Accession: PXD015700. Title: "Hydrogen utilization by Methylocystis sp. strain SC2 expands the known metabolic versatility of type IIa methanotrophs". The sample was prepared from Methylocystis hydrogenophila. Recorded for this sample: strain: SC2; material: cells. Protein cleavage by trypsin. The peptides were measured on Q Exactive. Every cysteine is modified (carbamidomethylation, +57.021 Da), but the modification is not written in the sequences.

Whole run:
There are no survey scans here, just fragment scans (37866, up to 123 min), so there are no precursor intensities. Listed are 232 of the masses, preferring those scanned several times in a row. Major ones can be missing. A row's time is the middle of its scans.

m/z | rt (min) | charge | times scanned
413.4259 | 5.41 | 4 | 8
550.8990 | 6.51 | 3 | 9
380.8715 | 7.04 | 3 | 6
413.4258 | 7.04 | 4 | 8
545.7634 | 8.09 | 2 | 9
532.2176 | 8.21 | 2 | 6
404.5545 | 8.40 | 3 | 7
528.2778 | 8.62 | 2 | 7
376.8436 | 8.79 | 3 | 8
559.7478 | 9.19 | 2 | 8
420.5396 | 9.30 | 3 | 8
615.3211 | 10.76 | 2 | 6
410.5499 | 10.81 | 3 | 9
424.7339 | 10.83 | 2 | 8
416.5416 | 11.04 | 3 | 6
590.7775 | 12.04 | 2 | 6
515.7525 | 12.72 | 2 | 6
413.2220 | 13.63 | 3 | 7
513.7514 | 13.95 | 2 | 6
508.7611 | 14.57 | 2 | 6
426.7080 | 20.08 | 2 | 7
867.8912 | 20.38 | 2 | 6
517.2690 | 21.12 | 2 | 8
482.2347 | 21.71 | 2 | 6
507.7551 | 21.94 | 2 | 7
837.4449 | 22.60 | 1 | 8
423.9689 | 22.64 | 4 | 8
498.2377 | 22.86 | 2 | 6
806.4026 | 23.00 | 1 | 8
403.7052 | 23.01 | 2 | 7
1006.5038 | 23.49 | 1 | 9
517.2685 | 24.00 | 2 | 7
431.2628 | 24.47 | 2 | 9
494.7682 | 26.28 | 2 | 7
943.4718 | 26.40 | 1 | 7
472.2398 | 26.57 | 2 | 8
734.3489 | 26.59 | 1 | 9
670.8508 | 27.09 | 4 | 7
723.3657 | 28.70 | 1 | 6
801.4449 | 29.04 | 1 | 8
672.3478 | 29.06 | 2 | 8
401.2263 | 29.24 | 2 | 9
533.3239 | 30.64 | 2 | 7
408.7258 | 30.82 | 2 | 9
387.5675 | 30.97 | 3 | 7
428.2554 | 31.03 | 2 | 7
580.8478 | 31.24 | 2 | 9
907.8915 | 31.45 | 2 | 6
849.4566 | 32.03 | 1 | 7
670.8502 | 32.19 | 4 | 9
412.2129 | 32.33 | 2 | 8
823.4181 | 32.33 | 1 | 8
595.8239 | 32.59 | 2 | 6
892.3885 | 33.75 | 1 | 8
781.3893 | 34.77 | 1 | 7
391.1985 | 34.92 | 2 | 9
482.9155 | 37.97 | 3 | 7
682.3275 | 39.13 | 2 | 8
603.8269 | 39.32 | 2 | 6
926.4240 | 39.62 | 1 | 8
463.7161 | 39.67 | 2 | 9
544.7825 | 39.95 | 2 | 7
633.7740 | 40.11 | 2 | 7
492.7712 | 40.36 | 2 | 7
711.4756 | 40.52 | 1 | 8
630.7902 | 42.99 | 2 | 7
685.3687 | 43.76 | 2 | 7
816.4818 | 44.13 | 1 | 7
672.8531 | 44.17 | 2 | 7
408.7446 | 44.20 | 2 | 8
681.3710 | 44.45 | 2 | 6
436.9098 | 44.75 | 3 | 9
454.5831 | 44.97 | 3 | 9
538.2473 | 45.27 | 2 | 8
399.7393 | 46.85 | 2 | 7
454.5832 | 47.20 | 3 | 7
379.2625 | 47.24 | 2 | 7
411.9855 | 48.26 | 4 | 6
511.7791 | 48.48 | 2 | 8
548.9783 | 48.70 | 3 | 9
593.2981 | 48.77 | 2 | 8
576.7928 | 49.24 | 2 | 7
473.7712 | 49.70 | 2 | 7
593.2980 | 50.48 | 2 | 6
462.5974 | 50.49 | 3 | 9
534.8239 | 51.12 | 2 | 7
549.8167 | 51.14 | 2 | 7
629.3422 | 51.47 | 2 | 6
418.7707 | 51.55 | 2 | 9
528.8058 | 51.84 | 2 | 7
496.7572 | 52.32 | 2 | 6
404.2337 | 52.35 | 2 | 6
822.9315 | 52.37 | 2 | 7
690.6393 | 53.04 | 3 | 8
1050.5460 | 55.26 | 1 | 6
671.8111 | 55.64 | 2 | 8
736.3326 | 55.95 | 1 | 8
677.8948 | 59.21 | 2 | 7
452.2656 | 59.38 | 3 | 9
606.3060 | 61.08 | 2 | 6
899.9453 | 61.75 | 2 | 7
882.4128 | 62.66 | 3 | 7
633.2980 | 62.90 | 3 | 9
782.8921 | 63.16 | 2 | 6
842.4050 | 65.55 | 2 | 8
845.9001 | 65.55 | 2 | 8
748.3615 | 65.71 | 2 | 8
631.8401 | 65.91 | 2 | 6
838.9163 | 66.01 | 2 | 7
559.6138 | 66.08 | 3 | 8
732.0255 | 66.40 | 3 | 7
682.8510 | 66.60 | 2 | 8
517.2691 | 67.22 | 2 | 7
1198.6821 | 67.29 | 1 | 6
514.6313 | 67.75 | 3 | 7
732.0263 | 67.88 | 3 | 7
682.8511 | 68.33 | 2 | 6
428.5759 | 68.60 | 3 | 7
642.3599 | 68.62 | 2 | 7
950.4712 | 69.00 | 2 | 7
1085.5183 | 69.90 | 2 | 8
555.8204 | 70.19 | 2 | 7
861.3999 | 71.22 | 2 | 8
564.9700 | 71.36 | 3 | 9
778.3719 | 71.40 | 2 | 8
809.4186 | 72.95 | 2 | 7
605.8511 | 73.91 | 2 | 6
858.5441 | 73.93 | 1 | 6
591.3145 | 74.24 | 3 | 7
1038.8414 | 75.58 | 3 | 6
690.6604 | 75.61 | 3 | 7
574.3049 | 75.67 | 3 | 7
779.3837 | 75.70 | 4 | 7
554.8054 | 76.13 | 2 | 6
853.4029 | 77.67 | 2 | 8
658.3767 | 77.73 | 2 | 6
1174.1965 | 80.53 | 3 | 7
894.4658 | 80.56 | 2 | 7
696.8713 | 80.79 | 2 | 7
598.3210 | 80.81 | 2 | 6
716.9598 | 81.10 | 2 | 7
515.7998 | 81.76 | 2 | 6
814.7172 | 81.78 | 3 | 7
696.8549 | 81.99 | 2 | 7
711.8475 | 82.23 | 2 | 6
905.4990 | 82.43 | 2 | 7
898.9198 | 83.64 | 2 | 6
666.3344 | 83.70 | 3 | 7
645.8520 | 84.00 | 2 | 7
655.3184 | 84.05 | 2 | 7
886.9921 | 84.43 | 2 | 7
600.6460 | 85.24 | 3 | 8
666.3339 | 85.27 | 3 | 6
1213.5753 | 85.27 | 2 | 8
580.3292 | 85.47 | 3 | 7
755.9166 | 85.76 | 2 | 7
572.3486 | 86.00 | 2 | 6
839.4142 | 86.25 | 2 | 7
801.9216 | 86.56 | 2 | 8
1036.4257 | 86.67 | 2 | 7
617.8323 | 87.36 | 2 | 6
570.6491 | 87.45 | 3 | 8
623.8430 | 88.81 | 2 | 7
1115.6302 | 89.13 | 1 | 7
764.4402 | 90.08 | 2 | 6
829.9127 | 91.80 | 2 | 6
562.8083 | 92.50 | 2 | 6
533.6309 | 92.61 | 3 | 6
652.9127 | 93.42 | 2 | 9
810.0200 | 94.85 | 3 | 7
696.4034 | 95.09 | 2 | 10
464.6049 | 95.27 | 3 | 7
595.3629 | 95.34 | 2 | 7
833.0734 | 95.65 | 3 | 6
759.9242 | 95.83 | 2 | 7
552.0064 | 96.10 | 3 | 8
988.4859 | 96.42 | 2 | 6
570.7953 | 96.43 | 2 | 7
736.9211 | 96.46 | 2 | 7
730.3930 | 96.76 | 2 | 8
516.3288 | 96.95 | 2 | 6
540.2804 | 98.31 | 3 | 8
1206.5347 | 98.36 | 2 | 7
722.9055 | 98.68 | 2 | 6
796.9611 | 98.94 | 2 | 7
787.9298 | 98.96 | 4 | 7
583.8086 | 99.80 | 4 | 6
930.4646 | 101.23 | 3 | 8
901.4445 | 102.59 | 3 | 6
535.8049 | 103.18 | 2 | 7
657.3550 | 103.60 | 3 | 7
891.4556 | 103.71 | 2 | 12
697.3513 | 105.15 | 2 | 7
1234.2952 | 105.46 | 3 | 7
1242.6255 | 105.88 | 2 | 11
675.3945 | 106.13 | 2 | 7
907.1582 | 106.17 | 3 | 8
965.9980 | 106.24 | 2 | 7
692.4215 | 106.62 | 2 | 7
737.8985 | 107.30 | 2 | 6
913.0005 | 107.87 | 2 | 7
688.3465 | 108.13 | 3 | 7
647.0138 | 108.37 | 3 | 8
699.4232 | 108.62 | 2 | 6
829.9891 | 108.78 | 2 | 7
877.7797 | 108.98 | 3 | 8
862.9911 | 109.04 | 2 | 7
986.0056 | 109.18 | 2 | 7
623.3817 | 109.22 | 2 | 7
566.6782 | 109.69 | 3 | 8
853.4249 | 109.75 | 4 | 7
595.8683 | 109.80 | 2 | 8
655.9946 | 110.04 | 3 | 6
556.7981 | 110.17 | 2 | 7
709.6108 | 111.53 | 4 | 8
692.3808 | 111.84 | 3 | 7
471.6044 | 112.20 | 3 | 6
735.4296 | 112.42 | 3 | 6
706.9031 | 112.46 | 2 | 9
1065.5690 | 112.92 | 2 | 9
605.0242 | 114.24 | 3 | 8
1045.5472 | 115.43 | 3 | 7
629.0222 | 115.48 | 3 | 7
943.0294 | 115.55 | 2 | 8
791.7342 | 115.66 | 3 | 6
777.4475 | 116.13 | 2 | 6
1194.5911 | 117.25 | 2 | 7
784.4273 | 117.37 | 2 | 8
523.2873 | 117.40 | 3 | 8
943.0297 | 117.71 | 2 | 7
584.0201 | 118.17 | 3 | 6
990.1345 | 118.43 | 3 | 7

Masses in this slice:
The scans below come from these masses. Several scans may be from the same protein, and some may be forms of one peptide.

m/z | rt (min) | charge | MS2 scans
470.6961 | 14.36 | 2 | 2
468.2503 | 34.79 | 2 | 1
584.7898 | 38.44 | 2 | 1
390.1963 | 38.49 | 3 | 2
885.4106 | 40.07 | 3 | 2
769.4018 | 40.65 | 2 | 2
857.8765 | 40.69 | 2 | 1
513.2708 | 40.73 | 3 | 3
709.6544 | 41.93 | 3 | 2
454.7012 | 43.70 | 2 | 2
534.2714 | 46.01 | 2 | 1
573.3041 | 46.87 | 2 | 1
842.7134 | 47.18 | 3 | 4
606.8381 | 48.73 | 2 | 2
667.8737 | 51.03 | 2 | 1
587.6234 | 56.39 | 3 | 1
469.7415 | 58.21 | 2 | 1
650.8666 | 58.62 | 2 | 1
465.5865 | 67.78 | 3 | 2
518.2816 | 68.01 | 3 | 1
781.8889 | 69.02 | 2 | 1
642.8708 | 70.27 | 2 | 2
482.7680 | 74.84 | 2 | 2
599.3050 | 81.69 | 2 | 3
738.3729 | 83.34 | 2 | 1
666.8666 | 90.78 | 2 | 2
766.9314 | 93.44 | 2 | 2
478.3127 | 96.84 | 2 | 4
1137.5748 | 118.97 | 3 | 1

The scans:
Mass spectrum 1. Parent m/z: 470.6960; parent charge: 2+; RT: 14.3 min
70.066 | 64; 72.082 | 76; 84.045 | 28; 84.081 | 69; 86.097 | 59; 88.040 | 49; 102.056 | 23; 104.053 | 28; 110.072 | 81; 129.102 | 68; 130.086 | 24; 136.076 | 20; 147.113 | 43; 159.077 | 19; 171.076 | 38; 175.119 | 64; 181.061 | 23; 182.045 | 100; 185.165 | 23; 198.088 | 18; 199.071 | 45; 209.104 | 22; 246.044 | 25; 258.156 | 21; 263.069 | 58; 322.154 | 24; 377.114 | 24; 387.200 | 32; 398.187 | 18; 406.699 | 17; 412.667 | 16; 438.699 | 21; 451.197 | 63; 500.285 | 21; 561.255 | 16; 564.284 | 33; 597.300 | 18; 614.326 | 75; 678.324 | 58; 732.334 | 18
Peptide: DM[Oxidation]NLEM[Oxidation]R - 99%
Assignments: y1 +R (175.119), y2 +M[Oxidation] (322.154), y3 +E (451.197), y4 +L (564.284), y5 +N (678.324), b2 +DM[Oxidation] (263.069), b3 +N (377.114), y2-CH4SO (258.156), y3-CH4SO (387.200), y4-CH4SO (500.285), y5-CH4SO (614.326), b2-CH4SO (199.071), a1 (88.040), precursor-CH4SO++ (438.699), Imm-E-H2O (84.045), Imm-L/I (86.097), Imm-E (102.056), Imm-M (104.053)

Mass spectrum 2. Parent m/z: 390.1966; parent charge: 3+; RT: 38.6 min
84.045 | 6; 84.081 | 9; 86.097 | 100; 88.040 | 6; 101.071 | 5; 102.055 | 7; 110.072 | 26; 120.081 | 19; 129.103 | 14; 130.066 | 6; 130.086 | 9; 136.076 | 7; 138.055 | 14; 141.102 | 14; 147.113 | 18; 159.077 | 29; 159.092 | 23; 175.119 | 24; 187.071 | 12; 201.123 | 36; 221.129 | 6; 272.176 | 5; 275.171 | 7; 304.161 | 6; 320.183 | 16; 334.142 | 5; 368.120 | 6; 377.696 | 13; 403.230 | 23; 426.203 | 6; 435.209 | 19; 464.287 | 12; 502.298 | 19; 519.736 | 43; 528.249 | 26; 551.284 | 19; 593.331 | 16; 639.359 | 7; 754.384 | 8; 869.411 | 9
Peptide: not identified

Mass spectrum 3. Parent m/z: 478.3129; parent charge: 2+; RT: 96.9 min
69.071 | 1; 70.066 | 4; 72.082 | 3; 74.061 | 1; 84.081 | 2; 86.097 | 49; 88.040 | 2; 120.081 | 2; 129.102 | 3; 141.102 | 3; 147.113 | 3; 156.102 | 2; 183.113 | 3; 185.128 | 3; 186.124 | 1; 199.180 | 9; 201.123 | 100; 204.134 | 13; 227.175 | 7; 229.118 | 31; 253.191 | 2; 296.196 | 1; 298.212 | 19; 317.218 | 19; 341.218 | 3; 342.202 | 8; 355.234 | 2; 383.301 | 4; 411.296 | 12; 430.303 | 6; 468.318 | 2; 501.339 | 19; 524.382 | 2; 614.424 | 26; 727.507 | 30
Peptide: DIILAIIGK - 99%
Assignments: y1 +K (147.113), y2 +G (204.134), y3 +I (317.218), y4 +I (430.303), y5 +A (501.339), y6 +L (614.424), y7 +I (727.507), b2 +DI (229.118), b3 +I (342.202), y1-H2O (129.102), y2-H2O (186.124), a1 (88.040), a2 (201.123), internal-LA (185.128), internal-II-CO (199.180), internal-II (227.175), internal-ILA (298.212), internal-AIIG (355.234), internal-IILA (411.296), Imm-K-NH3 (84.081), Imm-L/I (86.097)

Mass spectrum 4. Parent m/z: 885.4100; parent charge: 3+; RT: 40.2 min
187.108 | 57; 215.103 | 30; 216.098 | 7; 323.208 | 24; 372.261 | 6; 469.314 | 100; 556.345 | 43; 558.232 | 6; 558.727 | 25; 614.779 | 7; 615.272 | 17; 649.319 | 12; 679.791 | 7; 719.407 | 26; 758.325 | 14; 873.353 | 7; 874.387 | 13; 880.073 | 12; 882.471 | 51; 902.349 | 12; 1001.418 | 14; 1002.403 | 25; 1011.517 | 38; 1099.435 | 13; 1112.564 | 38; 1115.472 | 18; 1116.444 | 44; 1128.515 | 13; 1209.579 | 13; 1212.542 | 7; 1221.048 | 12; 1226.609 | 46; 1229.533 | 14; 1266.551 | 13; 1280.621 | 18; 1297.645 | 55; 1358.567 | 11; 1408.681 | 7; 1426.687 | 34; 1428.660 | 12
Peptide: not identified

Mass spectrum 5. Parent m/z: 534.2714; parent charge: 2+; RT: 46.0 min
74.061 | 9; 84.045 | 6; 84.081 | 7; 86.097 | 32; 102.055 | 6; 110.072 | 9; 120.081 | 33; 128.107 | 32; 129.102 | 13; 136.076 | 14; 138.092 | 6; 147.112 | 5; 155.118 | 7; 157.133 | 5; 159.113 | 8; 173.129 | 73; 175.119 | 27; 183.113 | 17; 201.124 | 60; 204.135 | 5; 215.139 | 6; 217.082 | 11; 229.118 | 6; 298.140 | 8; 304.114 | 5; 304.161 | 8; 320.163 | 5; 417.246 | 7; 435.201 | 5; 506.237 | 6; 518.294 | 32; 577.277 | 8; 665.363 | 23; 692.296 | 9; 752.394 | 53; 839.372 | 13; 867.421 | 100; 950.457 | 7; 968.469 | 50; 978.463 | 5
Peptide: VTDSFTIER - 99%
Assignments: y1 +R (175.119), y2 +E (304.161), y3 +I (417.246), y4 +T (518.294), y5 +F (665.363), y6 +S (752.394), y7 +D (867.421), y8 +T (968.469), b2 +VT (201.124), y8-H2O (950.457), b2-H2O (183.113), b3-H2O (298.140), a2 (173.129), internal-TI (215.139), internal-TD (217.082), internal-TDS (304.114), Imm-T (74.061), Imm-E-H2O (84.045), Imm-L/I (86.097), Imm-E (102.055), Imm-F (120.081)

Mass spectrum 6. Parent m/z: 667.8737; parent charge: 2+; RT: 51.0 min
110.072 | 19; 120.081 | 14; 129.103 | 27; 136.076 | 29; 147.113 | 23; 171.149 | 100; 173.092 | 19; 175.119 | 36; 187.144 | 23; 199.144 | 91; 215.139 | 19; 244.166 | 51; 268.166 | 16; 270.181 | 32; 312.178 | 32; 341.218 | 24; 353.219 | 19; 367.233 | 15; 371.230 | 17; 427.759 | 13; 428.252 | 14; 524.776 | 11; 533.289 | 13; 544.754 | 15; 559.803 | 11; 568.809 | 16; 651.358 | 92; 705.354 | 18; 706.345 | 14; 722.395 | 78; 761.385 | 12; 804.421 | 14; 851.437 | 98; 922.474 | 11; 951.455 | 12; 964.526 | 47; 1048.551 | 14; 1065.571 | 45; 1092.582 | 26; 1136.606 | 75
Peptide: VVATLEAPLEHR - 99%
Assignments: y1 +R (175.119), y2 +H (312.178), y5 +PLE (651.358), y6 +A (722.395), y7 +E (851.437), y8 +L (964.526), y9 +T (1065.571), y9++ (533.289), y10 +A (1136.606), y10++ (568.809), b2 +VV (199.144), b3 +A (270.181), b4 +T (371.230), y9-NH3 (1048.551), y9-NH3++ (524.776), y10-H2O++ (559.803), b4-H2O (353.219), a2 (171.149), internal-AT (173.092), internal-TL-CO (187.144), internal-TL (215.139), Imm-H (110.072)

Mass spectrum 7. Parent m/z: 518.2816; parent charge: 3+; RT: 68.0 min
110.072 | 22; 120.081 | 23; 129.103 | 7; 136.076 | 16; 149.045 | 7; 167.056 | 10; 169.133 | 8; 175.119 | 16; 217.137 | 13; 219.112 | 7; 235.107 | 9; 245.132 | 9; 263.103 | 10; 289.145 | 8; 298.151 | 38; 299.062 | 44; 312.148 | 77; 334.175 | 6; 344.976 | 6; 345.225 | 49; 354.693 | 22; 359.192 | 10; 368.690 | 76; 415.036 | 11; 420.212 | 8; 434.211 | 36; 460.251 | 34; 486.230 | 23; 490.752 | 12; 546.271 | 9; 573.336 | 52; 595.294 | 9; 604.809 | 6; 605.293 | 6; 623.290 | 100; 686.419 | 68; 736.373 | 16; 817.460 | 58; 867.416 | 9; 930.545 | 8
Peptide: ERAEHLMLLDLGR - 99%
Assignments: y1 +R (175.119), y3 +LG (345.225), y4 +D (460.251), y5 +L (573.336), y6 +L (686.419), y7 +M (817.460), y8 +L (930.545), b4 (486.230), b5 +H (623.290), b5++ (312.148), b6 +L (736.373), b6++ (368.690), b7 +M (867.416), b7++ (434.211), b8++ +L (490.752), b10++ +LD (604.809), b4-NH3++ (235.107), a5 (595.294), internal-LM-CO (217.137), internal-LM (245.132), Imm-H (110.072)

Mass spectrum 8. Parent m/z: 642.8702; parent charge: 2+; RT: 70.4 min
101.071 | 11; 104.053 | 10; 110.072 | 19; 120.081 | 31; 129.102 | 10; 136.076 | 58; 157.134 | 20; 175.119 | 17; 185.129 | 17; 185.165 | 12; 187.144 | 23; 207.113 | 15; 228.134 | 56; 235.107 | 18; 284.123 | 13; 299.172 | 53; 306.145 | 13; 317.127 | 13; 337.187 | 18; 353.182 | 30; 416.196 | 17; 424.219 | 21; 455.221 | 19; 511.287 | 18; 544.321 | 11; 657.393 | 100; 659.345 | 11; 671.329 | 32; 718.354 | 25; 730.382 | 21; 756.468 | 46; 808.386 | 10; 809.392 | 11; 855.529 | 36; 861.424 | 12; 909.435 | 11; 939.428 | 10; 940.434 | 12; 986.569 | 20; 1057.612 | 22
Peptide: INAMVVPGSGLVK - 90%
Assignments: y7 (657.393), y8 +V (756.468), y9 +V (855.529), y10 +M (986.569), y11 +A (1057.612), b2 +IN (228.134), b3 +A (299.172), y1-H2O (129.102), internal-NAM (317.127), internal-NAMV (416.196), internal-PGSGLV (511.287), Imm-M (104.053)

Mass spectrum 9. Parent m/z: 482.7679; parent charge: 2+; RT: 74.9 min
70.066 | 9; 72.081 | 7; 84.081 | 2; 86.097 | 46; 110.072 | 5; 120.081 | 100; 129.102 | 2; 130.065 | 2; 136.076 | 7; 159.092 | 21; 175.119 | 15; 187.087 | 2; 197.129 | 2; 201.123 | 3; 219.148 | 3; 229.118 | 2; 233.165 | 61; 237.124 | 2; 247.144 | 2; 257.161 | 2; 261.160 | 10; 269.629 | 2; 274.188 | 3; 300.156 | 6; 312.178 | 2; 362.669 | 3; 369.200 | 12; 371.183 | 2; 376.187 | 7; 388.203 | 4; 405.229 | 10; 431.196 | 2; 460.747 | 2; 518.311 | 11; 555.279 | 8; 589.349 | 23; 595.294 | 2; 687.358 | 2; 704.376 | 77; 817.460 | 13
Peptide: FLDAIMVR - 99%
Assignments: y1 +R (175.119), y2 +V (274.188), y3 +M (405.229), y4 +I (518.311), y5 +A (589.349), y6 +D (704.376), y7 +L (817.460), b2 +FL (261.160), b3 +D (376.187), y2-NH3 (257.161), y3-NH3 (388.203), a2 (233.165), internal-LD-CO (201.123), internal-LD (229.118), internal-LDA (300.156), internal-DAIM (431.196), Imm-V (72.081), Imm-L/I (86.097), Imm-F (120.081)

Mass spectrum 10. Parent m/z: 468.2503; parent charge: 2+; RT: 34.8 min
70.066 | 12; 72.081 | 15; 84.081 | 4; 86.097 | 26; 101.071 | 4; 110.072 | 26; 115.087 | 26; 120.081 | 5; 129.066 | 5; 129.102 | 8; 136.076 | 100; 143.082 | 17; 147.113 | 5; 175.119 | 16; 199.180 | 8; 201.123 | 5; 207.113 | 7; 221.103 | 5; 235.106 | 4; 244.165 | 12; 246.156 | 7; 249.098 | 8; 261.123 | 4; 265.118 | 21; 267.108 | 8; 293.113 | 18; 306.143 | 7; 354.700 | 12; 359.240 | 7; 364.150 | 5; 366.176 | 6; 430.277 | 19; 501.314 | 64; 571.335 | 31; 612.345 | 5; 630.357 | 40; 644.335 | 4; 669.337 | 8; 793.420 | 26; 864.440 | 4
Peptide: AAYEAALAR - 99%
Assignments: y1 +R (175.119), y2 +A (246.156), y3 +L (359.240), y4 +A (430.277), y5 +A (501.314), y6 +E (630.357), y7 +Y (793.420), b2 +AA (143.082), b3 +Y (306.143), y6-H2O (612.345), a2 (115.087), internal-AY-CO (207.113), internal-AY (235.106), internal-YE-CO (265.118), internal-YE (293.113), internal-AYE (364.150), Imm-L/I (86.097), Imm-Y (136.076)

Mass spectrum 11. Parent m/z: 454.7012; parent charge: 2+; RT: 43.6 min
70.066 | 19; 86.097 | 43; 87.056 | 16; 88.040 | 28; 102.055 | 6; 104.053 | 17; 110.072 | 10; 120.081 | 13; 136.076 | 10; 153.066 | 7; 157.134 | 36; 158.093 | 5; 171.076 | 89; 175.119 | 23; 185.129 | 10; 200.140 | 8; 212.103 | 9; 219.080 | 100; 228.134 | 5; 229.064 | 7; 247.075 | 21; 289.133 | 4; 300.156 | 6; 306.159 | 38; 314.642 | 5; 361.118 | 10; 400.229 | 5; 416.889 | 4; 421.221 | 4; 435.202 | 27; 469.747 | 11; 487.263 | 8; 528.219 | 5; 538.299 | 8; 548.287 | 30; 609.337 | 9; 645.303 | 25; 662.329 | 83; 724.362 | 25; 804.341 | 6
Peptide: DMNLEMR - 99%
Assignments: y1 +R (175.119), y2 +M (306.159), y3 +E (435.202), y4 +L (548.287), y5 +N (662.329), b2 +DM (247.075), b3 +N (361.118), y1-NH3 (158.093), y2-NH3 (289.133), y5-NH3 (645.303), b2-H2O (229.064), a1 (88.040), a2 (219.080), internal-NL-CO (200.140), internal-NL (228.134), Imm-L/I (86.097), Imm-N (87.056), Imm-E (102.055), Imm-M (104.053)

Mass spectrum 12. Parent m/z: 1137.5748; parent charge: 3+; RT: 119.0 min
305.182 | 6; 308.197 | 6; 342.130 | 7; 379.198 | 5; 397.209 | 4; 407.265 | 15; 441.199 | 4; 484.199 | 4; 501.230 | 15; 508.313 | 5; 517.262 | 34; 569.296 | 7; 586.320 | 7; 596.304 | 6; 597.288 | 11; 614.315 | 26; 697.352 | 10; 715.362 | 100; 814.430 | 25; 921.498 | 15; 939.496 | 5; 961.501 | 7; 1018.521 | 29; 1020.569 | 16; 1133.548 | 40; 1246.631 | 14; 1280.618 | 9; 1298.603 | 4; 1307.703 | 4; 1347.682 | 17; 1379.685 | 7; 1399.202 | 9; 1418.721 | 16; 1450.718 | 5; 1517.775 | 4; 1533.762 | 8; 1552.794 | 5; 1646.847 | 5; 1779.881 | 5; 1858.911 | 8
Peptide: LDASNLPPIVTWGTSPEDVATIDGFVPTPDSAK - 99%
Assignments: y3 +SAK (305.182), y5 +PD (517.262), y7 +PT (715.362), y8 +V (814.430), y9 +F (961.501), y10 +G (1018.521), y11 +D (1133.548), y12 +I (1246.631), y13 +T (1347.682), y14 +A (1418.721), y15 +V (1517.775), y18 +PED (1858.911), y27++ (1399.202), b5 (501.230), b6 +L (614.315), b9 +PPI (921.498), b10 +V (1020.569), b12 +TW (1307.703), b15 +GTS (1552.794), y7-H2O (697.352), b5-NH3 (484.199), b6-H2O (596.304), b6-NH3 (597.288), a6 (586.320), internal-LPP (308.197), internal-PED (342.130), internal-PPIV (407.265), internal-PEDV (441.199), internal-PPIVT (508.313)

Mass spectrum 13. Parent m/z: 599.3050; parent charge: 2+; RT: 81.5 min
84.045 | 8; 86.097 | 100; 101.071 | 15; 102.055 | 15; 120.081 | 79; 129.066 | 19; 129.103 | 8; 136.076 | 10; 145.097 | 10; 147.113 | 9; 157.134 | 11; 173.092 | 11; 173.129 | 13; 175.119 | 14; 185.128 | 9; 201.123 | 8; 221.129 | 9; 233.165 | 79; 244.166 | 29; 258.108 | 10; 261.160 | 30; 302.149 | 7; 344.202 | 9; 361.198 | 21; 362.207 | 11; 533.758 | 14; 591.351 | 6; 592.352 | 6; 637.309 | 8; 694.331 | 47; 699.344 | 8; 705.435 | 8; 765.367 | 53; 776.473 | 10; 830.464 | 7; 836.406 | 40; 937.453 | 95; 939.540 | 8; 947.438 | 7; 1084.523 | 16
Peptide: IFTAAGFEWR - 99%
Assignments: y1 +R (175.119), y2 +W (361.198), y4 +FE (637.309), y5 +G (694.331), y6 +A (765.367), y7 +A (836.406), y8 +T (937.453), y9 +F (1084.523), b2 +IF (261.160), b3 +T (362.207), y9-H2O++ (533.758), a2 (233.165), internal-AG-CO (101.071), internal-AG (129.066), internal-TA-CO (145.097), internal-TA (173.092), Imm-E-H2O (84.045), Imm-L/I (86.097), Imm-E (102.055), Imm-F (120.081)

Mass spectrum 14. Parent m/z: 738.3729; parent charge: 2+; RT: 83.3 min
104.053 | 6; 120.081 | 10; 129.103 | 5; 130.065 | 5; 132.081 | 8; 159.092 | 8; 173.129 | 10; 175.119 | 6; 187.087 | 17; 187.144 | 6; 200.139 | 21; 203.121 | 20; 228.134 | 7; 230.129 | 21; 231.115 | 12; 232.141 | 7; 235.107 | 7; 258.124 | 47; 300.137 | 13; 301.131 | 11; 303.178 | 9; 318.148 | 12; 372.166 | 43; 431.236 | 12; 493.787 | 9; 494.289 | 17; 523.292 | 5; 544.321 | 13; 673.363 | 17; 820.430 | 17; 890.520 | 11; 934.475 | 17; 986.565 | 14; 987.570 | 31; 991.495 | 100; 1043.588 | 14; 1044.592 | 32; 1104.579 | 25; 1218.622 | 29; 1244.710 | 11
Peptide: AWNIGNFEIQAGR - 99%
Assignments: y1 +R (175.119), y2 +G (232.141), y3 +A (303.178), y4 +Q (431.236), y5 +I (544.321), y6 +E (673.363), y7 +F (820.430), y8 +N (934.475), y9 +G (991.495), y10 +I (1104.579), y11 +N (1218.622), b2 +AW (258.124), b3 +N (372.166), a2 (230.129), internal-NI-CO (200.139), internal-NI (228.134), internal-WN (301.131), Imm-F (120.081), Imm-W (159.092)
Probably mixed in: MVSIGPPLGVYGGVK [z=2] - b2 (231.115), b3 (318.148), y5 (523.292), y10 (986.565), y11 (1043.588)

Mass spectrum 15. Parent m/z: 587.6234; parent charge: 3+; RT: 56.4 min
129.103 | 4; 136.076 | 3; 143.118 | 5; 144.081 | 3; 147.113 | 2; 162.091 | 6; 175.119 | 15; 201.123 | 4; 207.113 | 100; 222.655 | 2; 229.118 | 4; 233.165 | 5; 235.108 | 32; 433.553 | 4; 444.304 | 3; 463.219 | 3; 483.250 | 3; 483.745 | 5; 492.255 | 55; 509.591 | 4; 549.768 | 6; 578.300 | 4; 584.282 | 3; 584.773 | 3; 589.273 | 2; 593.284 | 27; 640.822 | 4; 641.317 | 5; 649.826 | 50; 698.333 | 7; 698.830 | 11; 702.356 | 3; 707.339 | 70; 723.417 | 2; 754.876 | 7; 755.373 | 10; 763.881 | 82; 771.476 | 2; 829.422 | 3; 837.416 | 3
Peptide: SFLDLSDHSGEELRR - 99%
Assignments: y1 +R (175.119), y3 +LR (444.304), y3++ (222.655), y8++ (492.255), y9++ +D (549.768), y10++ +S (593.284), y11++ +L (649.826), y12++ +D (707.339), y13++ +L (763.881), y13+++ (509.591), y14++ +F (837.416), b2 +SF (235.108), b4 +LD (463.219), y7-NH3 (829.422), y8-H2O++ (483.250), y8-NH3++ (483.745), y10-H2O++ (584.282), y10-NH3++ (584.773), y11-H2O++ (640.822), y11-NH3++ (641.317), y12-H2O++ (698.333), y12-NH3++ (698.830), y13-H2O++ (754.876), y13-NH3++ (755.373), a2 (207.113), internal-LS (201.123), internal-LD (229.118)

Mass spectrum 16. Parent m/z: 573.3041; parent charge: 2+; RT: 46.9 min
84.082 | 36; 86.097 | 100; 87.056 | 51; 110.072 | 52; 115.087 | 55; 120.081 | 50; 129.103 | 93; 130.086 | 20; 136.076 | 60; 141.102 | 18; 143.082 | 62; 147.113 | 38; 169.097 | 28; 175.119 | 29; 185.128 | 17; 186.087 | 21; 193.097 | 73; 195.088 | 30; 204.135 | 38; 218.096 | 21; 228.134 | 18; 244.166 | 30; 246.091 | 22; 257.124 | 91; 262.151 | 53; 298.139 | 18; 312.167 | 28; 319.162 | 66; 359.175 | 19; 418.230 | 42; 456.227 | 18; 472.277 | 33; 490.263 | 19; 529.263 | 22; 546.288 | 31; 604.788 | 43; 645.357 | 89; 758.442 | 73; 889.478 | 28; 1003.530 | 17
Peptide: AANMLVQVDGK - 99%
Assignments: y1 +K (147.113), y2 +G (204.135), y3 +D (319.162), y4 +V (418.230), y5 +Q (546.288), y6 +V (645.357), y7 +L (758.442), y8 +M (889.478), y9 +N (1003.530), b2 +AA (143.082), b3 +N (257.124), y1-H2O (129.103), y1-NH3 (130.086), y5-NH3 (529.263), a2 (115.087), internal-AN (186.087), internal-NM-CO (218.096), internal-VQ (228.134), internal-NM (246.091), internal-NML (359.175), Imm-K-NH3 (84.082), Imm-L/I (86.097), Imm-N (87.056)

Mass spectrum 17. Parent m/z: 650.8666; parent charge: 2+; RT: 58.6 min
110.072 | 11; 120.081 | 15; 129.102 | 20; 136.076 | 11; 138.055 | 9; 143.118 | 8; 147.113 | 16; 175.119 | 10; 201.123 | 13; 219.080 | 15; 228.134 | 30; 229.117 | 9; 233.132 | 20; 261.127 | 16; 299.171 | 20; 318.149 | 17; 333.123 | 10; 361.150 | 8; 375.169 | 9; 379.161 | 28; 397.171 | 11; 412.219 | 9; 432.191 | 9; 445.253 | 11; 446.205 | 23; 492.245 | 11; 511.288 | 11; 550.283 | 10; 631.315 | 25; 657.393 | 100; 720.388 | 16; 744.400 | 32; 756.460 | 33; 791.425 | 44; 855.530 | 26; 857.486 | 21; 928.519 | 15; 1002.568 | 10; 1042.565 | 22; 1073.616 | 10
Against scan 8, the neutral mass is about 15.99 Da heavier. The peaks in common include scan 8's b2, b3, y7, y8 and y9. Shifted by that mass: scan 8's y10 to 1002.568.
Peptide: INAM[Oxidation]VVPGSGLVK - 99%
Assignments: y1 +K (147.113), y7 (657.393), y8 +V (756.460), y9 +V (855.530), y10 +M[Oxidation] (1002.568), b2 +IN (228.134), b3 +A (299.171), b4 +M[Oxidation] (446.205), y1-H2O (129.102), internal-AM[Oxidation]V (318.149), internal-NAM[Oxidation] (333.123), internal-PGSGL (412.219), internal-NAM[Oxidation]V (432.191), internal-PGSGLV (511.288)
Probably mixed in: M[Oxidation]LNALIADAQAR [z=2] - y1 (175.119), b2 (261.127), b3 (375.169), y4 (445.253), y6 (631.315), y7 (744.400), y8 (857.486), y9 (928.519), y10 (1042.565)

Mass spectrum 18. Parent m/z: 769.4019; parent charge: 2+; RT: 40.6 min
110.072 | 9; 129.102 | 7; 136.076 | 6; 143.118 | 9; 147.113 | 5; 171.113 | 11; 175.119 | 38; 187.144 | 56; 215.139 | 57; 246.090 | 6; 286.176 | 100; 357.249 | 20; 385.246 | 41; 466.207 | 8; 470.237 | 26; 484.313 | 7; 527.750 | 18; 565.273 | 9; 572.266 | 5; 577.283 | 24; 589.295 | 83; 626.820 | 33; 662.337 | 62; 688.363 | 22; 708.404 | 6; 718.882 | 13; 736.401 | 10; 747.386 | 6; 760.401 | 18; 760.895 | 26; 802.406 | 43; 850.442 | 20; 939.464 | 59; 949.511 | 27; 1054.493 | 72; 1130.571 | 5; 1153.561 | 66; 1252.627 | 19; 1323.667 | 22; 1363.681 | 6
Peptide: TLAVVDHNVPTTDR - 99%
Assignments: y1 +R (175.119), y5 (589.295), y6 +V (688.363), y7 +N (802.406), y8 +H (939.464), y8++ (470.237), y9 +D (1054.493), y9++ (527.750), y10 +V (1153.561), y10++ (577.283), y11 +V (1252.627), y11++ (626.820), y12 +A (1323.667), y12++ (662.337), y13++ +L (718.882), b2 +TL (215.139), b3 +A (286.176), b4 +V (385.246), b5 +V (484.313), b7 +DH (736.401), b8 +N (850.442), b9 +V (949.511), b13 (1363.681), y5-NH3 (572.266), a2 (187.144), a4 (357.249), a7 (708.404), precursor-H2O++ (760.401), precursor-NH3++ (760.895), internal-AV-CO (143.118), internal-AV (171.113), internal-VDHN (466.207), Imm-H (110.072)

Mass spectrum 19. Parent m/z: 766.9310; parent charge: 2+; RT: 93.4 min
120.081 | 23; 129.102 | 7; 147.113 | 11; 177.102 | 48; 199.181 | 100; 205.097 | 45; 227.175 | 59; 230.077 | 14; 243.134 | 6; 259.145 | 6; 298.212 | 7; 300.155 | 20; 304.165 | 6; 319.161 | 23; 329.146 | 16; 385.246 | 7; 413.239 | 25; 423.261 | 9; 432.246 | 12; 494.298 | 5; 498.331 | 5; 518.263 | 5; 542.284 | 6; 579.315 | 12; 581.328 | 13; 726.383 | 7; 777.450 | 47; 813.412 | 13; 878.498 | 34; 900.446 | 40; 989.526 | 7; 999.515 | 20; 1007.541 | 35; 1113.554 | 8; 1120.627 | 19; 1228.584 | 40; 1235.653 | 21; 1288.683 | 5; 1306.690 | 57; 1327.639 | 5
Peptide: not identified

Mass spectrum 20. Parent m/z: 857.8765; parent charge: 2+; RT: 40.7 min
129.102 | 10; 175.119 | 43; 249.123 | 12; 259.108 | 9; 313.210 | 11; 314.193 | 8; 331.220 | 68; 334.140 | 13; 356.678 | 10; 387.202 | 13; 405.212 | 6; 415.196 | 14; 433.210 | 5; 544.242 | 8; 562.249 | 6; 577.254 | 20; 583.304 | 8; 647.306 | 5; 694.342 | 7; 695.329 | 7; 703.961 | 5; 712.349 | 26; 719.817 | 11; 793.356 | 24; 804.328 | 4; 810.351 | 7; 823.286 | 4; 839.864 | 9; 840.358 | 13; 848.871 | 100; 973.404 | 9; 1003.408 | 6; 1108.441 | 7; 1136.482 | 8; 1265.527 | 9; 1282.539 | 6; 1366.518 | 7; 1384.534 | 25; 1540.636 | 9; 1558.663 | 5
Peptide: EFGVEYYDEHDRR - 99%
Assignments: y1 +R (175.119), y2 +R (331.220), y4 +HD (583.304), y5 +E (712.349), y8++ +YYD (577.254), y9 +E (1282.539), y11++ +GV (719.817), y12++ +F (793.356), b3 +EFG (334.140), b4 +V (433.210), b5 +E (562.249), b8 +YYD (1003.408), b11 +EHD (1384.534), b12 +R (1540.636), y2-H2O (313.210), y2-NH3 (314.193), y5-H2O (694.342), y5-NH3 (695.329), y6-NH3 (810.351), y7-NH3 (973.404), y8-NH3 (1136.482), y9-NH3 (1265.527), b2-H2O (259.108), b4-H2O (415.196), b5-H2O (544.242), b11-H2O (1366.518), a2 (249.123), a4 (405.212), precursor-H2O++ (848.871)

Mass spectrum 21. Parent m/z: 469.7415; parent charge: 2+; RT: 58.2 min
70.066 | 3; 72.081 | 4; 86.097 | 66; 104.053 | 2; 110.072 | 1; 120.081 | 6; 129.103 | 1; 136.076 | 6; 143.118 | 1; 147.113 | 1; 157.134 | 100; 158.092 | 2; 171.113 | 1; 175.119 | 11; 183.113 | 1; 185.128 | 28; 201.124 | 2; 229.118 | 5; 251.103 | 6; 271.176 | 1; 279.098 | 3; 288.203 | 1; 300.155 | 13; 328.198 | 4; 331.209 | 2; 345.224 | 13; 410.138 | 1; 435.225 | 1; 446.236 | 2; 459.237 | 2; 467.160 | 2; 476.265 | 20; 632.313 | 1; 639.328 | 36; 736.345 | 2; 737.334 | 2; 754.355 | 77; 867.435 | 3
Peptide: ALDYMGLR - 99%
Assignments: y1 +R (175.119), y2 +L (288.203), y3 +G (345.224), y4 +M (476.265), y5 +Y (639.328), y6 +D (754.355), y7 +L (867.435), b2 +AL (185.128), b3 +D (300.155), y1-NH3 (158.092), y2-NH3 (271.176), y3-NH3 (328.198), y4-NH3 (459.237), y6-H2O (736.345), y6-NH3 (737.334), a2 (157.134), internal-GL-CO (143.118), internal-GL (171.113), internal-LD-CO (201.124), internal-LD (229.118), internal-DY-CO (251.103), internal-DY (279.098), internal-DYM (410.138), internal-DYMG (467.160), Imm-L/I (86.097), Imm-M (104.053), Imm-Y (136.076)

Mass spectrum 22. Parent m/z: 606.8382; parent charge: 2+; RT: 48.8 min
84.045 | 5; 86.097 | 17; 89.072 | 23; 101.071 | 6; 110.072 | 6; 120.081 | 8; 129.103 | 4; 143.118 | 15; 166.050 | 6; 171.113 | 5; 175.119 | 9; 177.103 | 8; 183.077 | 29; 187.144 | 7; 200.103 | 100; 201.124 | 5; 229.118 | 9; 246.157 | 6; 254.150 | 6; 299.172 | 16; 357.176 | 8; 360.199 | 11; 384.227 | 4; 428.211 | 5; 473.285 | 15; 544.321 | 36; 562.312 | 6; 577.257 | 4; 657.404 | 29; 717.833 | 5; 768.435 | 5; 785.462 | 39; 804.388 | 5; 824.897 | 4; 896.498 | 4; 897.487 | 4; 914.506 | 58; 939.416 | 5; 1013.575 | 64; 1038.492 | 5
Peptide: AQVEQLALNAR - 99%
Assignments: y1 +R (175.119), y2 +A (246.157), y3 +N (360.199), y4 +L (473.285), y5 +A (544.321), y6 +L (657.404), y7 +Q (785.462), y8 +E (914.506), y9 +V (1013.575), b2 +AQ (200.103), b3 +V (299.172), b4 +E (428.211), y7-NH3 (768.435), y8-H2O (896.498), y8-NH3 (897.487), y10-H2O++ (562.312), b2-NH3 (183.077), internal-VE-CO (201.124), internal-VE (229.118), internal-QVE (357.176), Imm-E-H2O (84.045), Imm-L/I (86.097), Imm-Q (101.071)

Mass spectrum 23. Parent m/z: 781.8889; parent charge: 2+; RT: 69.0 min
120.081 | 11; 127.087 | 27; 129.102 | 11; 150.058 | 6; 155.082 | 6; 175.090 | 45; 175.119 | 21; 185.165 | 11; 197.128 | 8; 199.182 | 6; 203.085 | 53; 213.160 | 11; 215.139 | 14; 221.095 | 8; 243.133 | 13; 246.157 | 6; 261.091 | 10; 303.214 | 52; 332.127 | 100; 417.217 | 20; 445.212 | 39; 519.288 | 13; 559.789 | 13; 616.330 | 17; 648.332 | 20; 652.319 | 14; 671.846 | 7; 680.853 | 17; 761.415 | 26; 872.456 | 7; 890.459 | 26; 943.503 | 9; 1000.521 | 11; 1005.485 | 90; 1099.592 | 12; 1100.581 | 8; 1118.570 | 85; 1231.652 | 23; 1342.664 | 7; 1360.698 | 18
Peptide: AMEIIDELETDKR - 99%
Assignments: y1 +R (175.119), y2 +K (303.214), y4 +TD (519.288), y5 +E (648.332), y6 +L (761.415), y7 +E (890.459), y8 +D (1005.485), y9 +I (1118.570), y9++ (559.789), y10 +I (1231.652), y10++ (616.330), y11 +E (1360.698), y11++ (680.853), b2 +AM (203.085), b3 +E (332.127), b4 +I (445.212), y7-H2O (872.456), y11-H2O++ (671.846), a2 (175.090), a4 (417.217), internal-EI-CO (215.139), internal-EI (243.133), internal-ME (261.091)

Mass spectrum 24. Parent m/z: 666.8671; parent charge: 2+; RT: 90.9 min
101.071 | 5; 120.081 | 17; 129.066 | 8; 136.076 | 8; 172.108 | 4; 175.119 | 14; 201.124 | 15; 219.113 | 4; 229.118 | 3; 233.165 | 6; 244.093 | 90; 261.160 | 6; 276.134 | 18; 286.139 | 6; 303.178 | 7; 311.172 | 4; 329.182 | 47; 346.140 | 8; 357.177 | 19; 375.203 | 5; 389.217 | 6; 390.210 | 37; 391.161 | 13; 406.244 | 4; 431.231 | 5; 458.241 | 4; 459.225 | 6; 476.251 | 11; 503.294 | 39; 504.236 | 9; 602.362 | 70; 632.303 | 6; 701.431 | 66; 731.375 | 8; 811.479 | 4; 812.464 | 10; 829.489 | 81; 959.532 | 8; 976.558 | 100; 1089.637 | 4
Peptide: AGDIFQVVLSQR - 99%
Assignments: y1 +R (175.119), y2 +Q (303.178), y3 +S (390.210), y4 +L (503.294), y5 +V (602.362), y6 +V (701.431), y7 +Q (829.489), y8 +F (976.558), y9 +I (1089.637), b2 +AG (129.066), b3 +D (244.093), b4 +I (357.177), b6 +FQ (632.303), b7 +V (731.375), y7-H2O (811.479), y7-NH3 (812.464), y7-H2O++ (406.244), y8-NH3 (959.532), a2 (101.071), a4 (329.182), internal-LS (201.124), internal-DI (229.118), internal-IF-CO (233.165), internal-IF (261.160), internal-FQ (276.134), internal-GDI (286.139), internal-FQV (375.203), internal-IFQ (389.217), Imm-F (120.081)

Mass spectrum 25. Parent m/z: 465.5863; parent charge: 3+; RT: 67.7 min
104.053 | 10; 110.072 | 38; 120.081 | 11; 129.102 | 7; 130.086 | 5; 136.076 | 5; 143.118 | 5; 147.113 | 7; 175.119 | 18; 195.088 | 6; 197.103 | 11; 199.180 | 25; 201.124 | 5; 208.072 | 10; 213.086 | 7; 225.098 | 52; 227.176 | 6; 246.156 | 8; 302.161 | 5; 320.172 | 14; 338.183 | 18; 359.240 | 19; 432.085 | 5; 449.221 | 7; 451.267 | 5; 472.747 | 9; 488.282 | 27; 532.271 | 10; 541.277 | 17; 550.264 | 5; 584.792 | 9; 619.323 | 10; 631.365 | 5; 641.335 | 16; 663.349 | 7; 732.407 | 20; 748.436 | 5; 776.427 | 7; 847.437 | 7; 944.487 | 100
Peptide: ILSHPDLMELAR - 99%
Assignments: y1 +R (175.119), y2 +A (246.156), y3 +L (359.240), y4 +E (488.282), y5 +M (619.323), y6 +L (732.407), y7 +D (847.437), y8 +P (944.487), y8++ (472.747), y9++ +H (541.277), y10++ +S (584.792), y11++ +L (641.335), b2 +IL (227.176), b4 +SH (451.267), b6 +PD (663.349), b7 +L (776.427), y9-H2O++ (532.271), a2 (199.180), a7 (748.436), internal-SH-CO (197.103), internal-LS (201.124), internal-PD (213.086), internal-SH (225.098), internal-LSH-H2O (320.172), internal-LSH (338.183), Imm-M (104.053), Imm-H (110.072)

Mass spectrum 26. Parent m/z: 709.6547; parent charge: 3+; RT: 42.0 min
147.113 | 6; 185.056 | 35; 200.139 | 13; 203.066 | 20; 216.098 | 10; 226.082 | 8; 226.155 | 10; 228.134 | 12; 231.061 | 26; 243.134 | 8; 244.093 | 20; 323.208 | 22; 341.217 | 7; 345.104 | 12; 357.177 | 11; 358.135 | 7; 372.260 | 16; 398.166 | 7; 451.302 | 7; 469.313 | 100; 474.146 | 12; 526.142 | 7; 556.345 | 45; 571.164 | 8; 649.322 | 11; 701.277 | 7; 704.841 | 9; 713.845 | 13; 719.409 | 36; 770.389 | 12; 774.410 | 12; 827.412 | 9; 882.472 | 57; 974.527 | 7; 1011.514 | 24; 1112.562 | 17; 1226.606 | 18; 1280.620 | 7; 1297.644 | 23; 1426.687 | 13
Peptide: no confident match

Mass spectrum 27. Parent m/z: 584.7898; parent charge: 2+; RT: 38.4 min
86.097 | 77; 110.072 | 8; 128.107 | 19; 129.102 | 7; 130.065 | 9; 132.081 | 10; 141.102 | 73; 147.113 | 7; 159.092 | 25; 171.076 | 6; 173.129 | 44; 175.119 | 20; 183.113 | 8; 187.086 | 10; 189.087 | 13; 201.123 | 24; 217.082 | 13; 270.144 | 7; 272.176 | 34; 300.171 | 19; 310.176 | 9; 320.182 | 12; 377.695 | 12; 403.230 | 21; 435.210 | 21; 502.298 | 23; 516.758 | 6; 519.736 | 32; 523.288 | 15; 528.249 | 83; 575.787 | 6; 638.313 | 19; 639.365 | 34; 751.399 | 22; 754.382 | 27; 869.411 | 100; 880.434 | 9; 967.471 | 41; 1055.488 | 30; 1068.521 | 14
Peptide: unidentified

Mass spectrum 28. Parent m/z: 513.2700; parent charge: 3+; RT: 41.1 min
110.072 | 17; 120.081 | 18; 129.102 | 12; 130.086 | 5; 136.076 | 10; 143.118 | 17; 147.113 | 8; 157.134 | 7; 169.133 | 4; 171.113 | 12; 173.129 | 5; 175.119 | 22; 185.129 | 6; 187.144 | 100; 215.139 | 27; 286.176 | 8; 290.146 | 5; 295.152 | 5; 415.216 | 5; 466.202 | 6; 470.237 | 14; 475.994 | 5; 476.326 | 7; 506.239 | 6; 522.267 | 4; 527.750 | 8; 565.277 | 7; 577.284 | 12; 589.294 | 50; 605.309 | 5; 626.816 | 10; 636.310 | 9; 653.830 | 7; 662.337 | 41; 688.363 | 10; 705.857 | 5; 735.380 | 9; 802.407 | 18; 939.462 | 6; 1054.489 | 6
The same neutral mass as scan 18, at another charge. Recurring here: scan 18's y7, y8, y8++, y9, y9++, y10++, y11++ and y12++.
Peptide: TLAVVDHNVPTTDR - 99%
Assignments: y1 +R (175.119), y2 +D (290.146), y5 +PTT (589.294), y5++ (295.152), y6 +V (688.363), y7 +N (802.407), y8 +H (939.462), y8++ (470.237), y9 +D (1054.489), y9++ (527.750), y10++ +V (577.284), y11++ +V (626.816), y12++ +A (662.337), b2 +TL (215.139), b3 +A (286.176), a2 (187.144), internal-AV-CO (143.118), internal-LA-CO (157.134), internal-AV (171.113), internal-LA (185.129), internal-VDHN (466.202), Imm-H (110.072)

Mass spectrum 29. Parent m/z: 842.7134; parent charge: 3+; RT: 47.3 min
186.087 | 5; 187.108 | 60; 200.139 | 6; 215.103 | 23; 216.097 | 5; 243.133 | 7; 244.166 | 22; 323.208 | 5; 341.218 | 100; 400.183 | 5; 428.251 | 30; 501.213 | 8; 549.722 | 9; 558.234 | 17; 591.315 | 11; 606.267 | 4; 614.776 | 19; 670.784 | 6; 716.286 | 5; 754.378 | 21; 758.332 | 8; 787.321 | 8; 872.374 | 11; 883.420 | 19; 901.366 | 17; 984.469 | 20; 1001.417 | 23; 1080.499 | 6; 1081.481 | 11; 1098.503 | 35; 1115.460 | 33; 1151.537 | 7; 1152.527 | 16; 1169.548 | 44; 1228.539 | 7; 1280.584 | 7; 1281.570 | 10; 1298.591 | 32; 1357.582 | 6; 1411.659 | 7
Peptide: no peptide assigned

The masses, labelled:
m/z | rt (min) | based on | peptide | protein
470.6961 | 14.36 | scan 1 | DM[Oxidation]NLEM[Oxidation]R | Uncharacterized protein (A0A9W6GW64)
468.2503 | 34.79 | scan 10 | AAYEAALAR | trpE
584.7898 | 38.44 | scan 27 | unknown | -
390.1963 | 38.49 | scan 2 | unknown | -
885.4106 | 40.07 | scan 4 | unknown | -
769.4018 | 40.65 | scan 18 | TLAVVDHNVPTTDR | leuC
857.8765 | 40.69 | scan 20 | EFGVEYYDEHDRR | leuC
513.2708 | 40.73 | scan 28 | TLAVVDHNVPTTDR | leuC
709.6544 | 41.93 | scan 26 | unknown | -
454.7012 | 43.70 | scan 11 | DMNLEMR | Uncharacterized protein (A0A9W6GW64)
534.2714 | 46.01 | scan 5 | VTDSFTIER | trpE
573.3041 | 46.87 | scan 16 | AANMLVQVDGK | leuC
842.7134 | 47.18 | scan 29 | unknown | -
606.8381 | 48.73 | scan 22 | AQVEQLALNAR | leuC
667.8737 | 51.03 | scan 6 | VVATLEAPLEHR | trpE
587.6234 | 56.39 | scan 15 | SFLDLSDHSGEELRR | argF
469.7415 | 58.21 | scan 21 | ALDYMGLR | leuC
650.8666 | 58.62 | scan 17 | INAM[Oxidation]VVPGSGLVK | leuC
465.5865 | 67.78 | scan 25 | ILSHPDLMELAR | argF
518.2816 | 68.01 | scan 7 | ERAEHLMLLDLGR | trpE
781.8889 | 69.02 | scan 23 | AMEIIDELETDKR | trpE
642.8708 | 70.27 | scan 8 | INAMVVPGSGLVK | leuC
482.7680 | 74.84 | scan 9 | FLDAIMVR | argF
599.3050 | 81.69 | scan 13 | IFTAAGFEWR | leuC
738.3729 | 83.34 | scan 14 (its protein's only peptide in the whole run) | AWNIGNFEIQAGR | DUF4142 domain-containing protein (A0ABX6EN63) (rests on one peptide)
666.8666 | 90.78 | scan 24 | AGDIFQVVLSQR | trpE
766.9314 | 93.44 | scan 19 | unknown | -
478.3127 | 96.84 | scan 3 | DIILAIIGK | leuC
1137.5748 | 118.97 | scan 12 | LDASNLPPIVTWGTSPEDVATIDGFVPTPDSAK | a variant or close relative of leuC

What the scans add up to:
- Scans 3, 8, 12, 13, 16, 17, 18, 20, 21, 22 and 28: 9 peptides of 3-isopropylmalate dehydratase large subunit (leuC, A0ABX6EH57, Methylocystis rosea) or of its close relatives.
- Scans 5, 6, 7, 10, 23 and 24: 6 peptides of Anthranilate synthase component 1 (trpE, A0A3G8M4E3, Methylocystis rosea). These scans cover residues 192-200, 204-215, 250-261, 343-355, 369-377 and 419-431 of its 509 residues.
- Scans 9, 15 and 25: 3 peptides of Ornithine carbamoyltransferase (argF, A0ABX6EK16, Methylocystis rosea). These scans cover residues 11-25 and 105-124 of its 314 residues.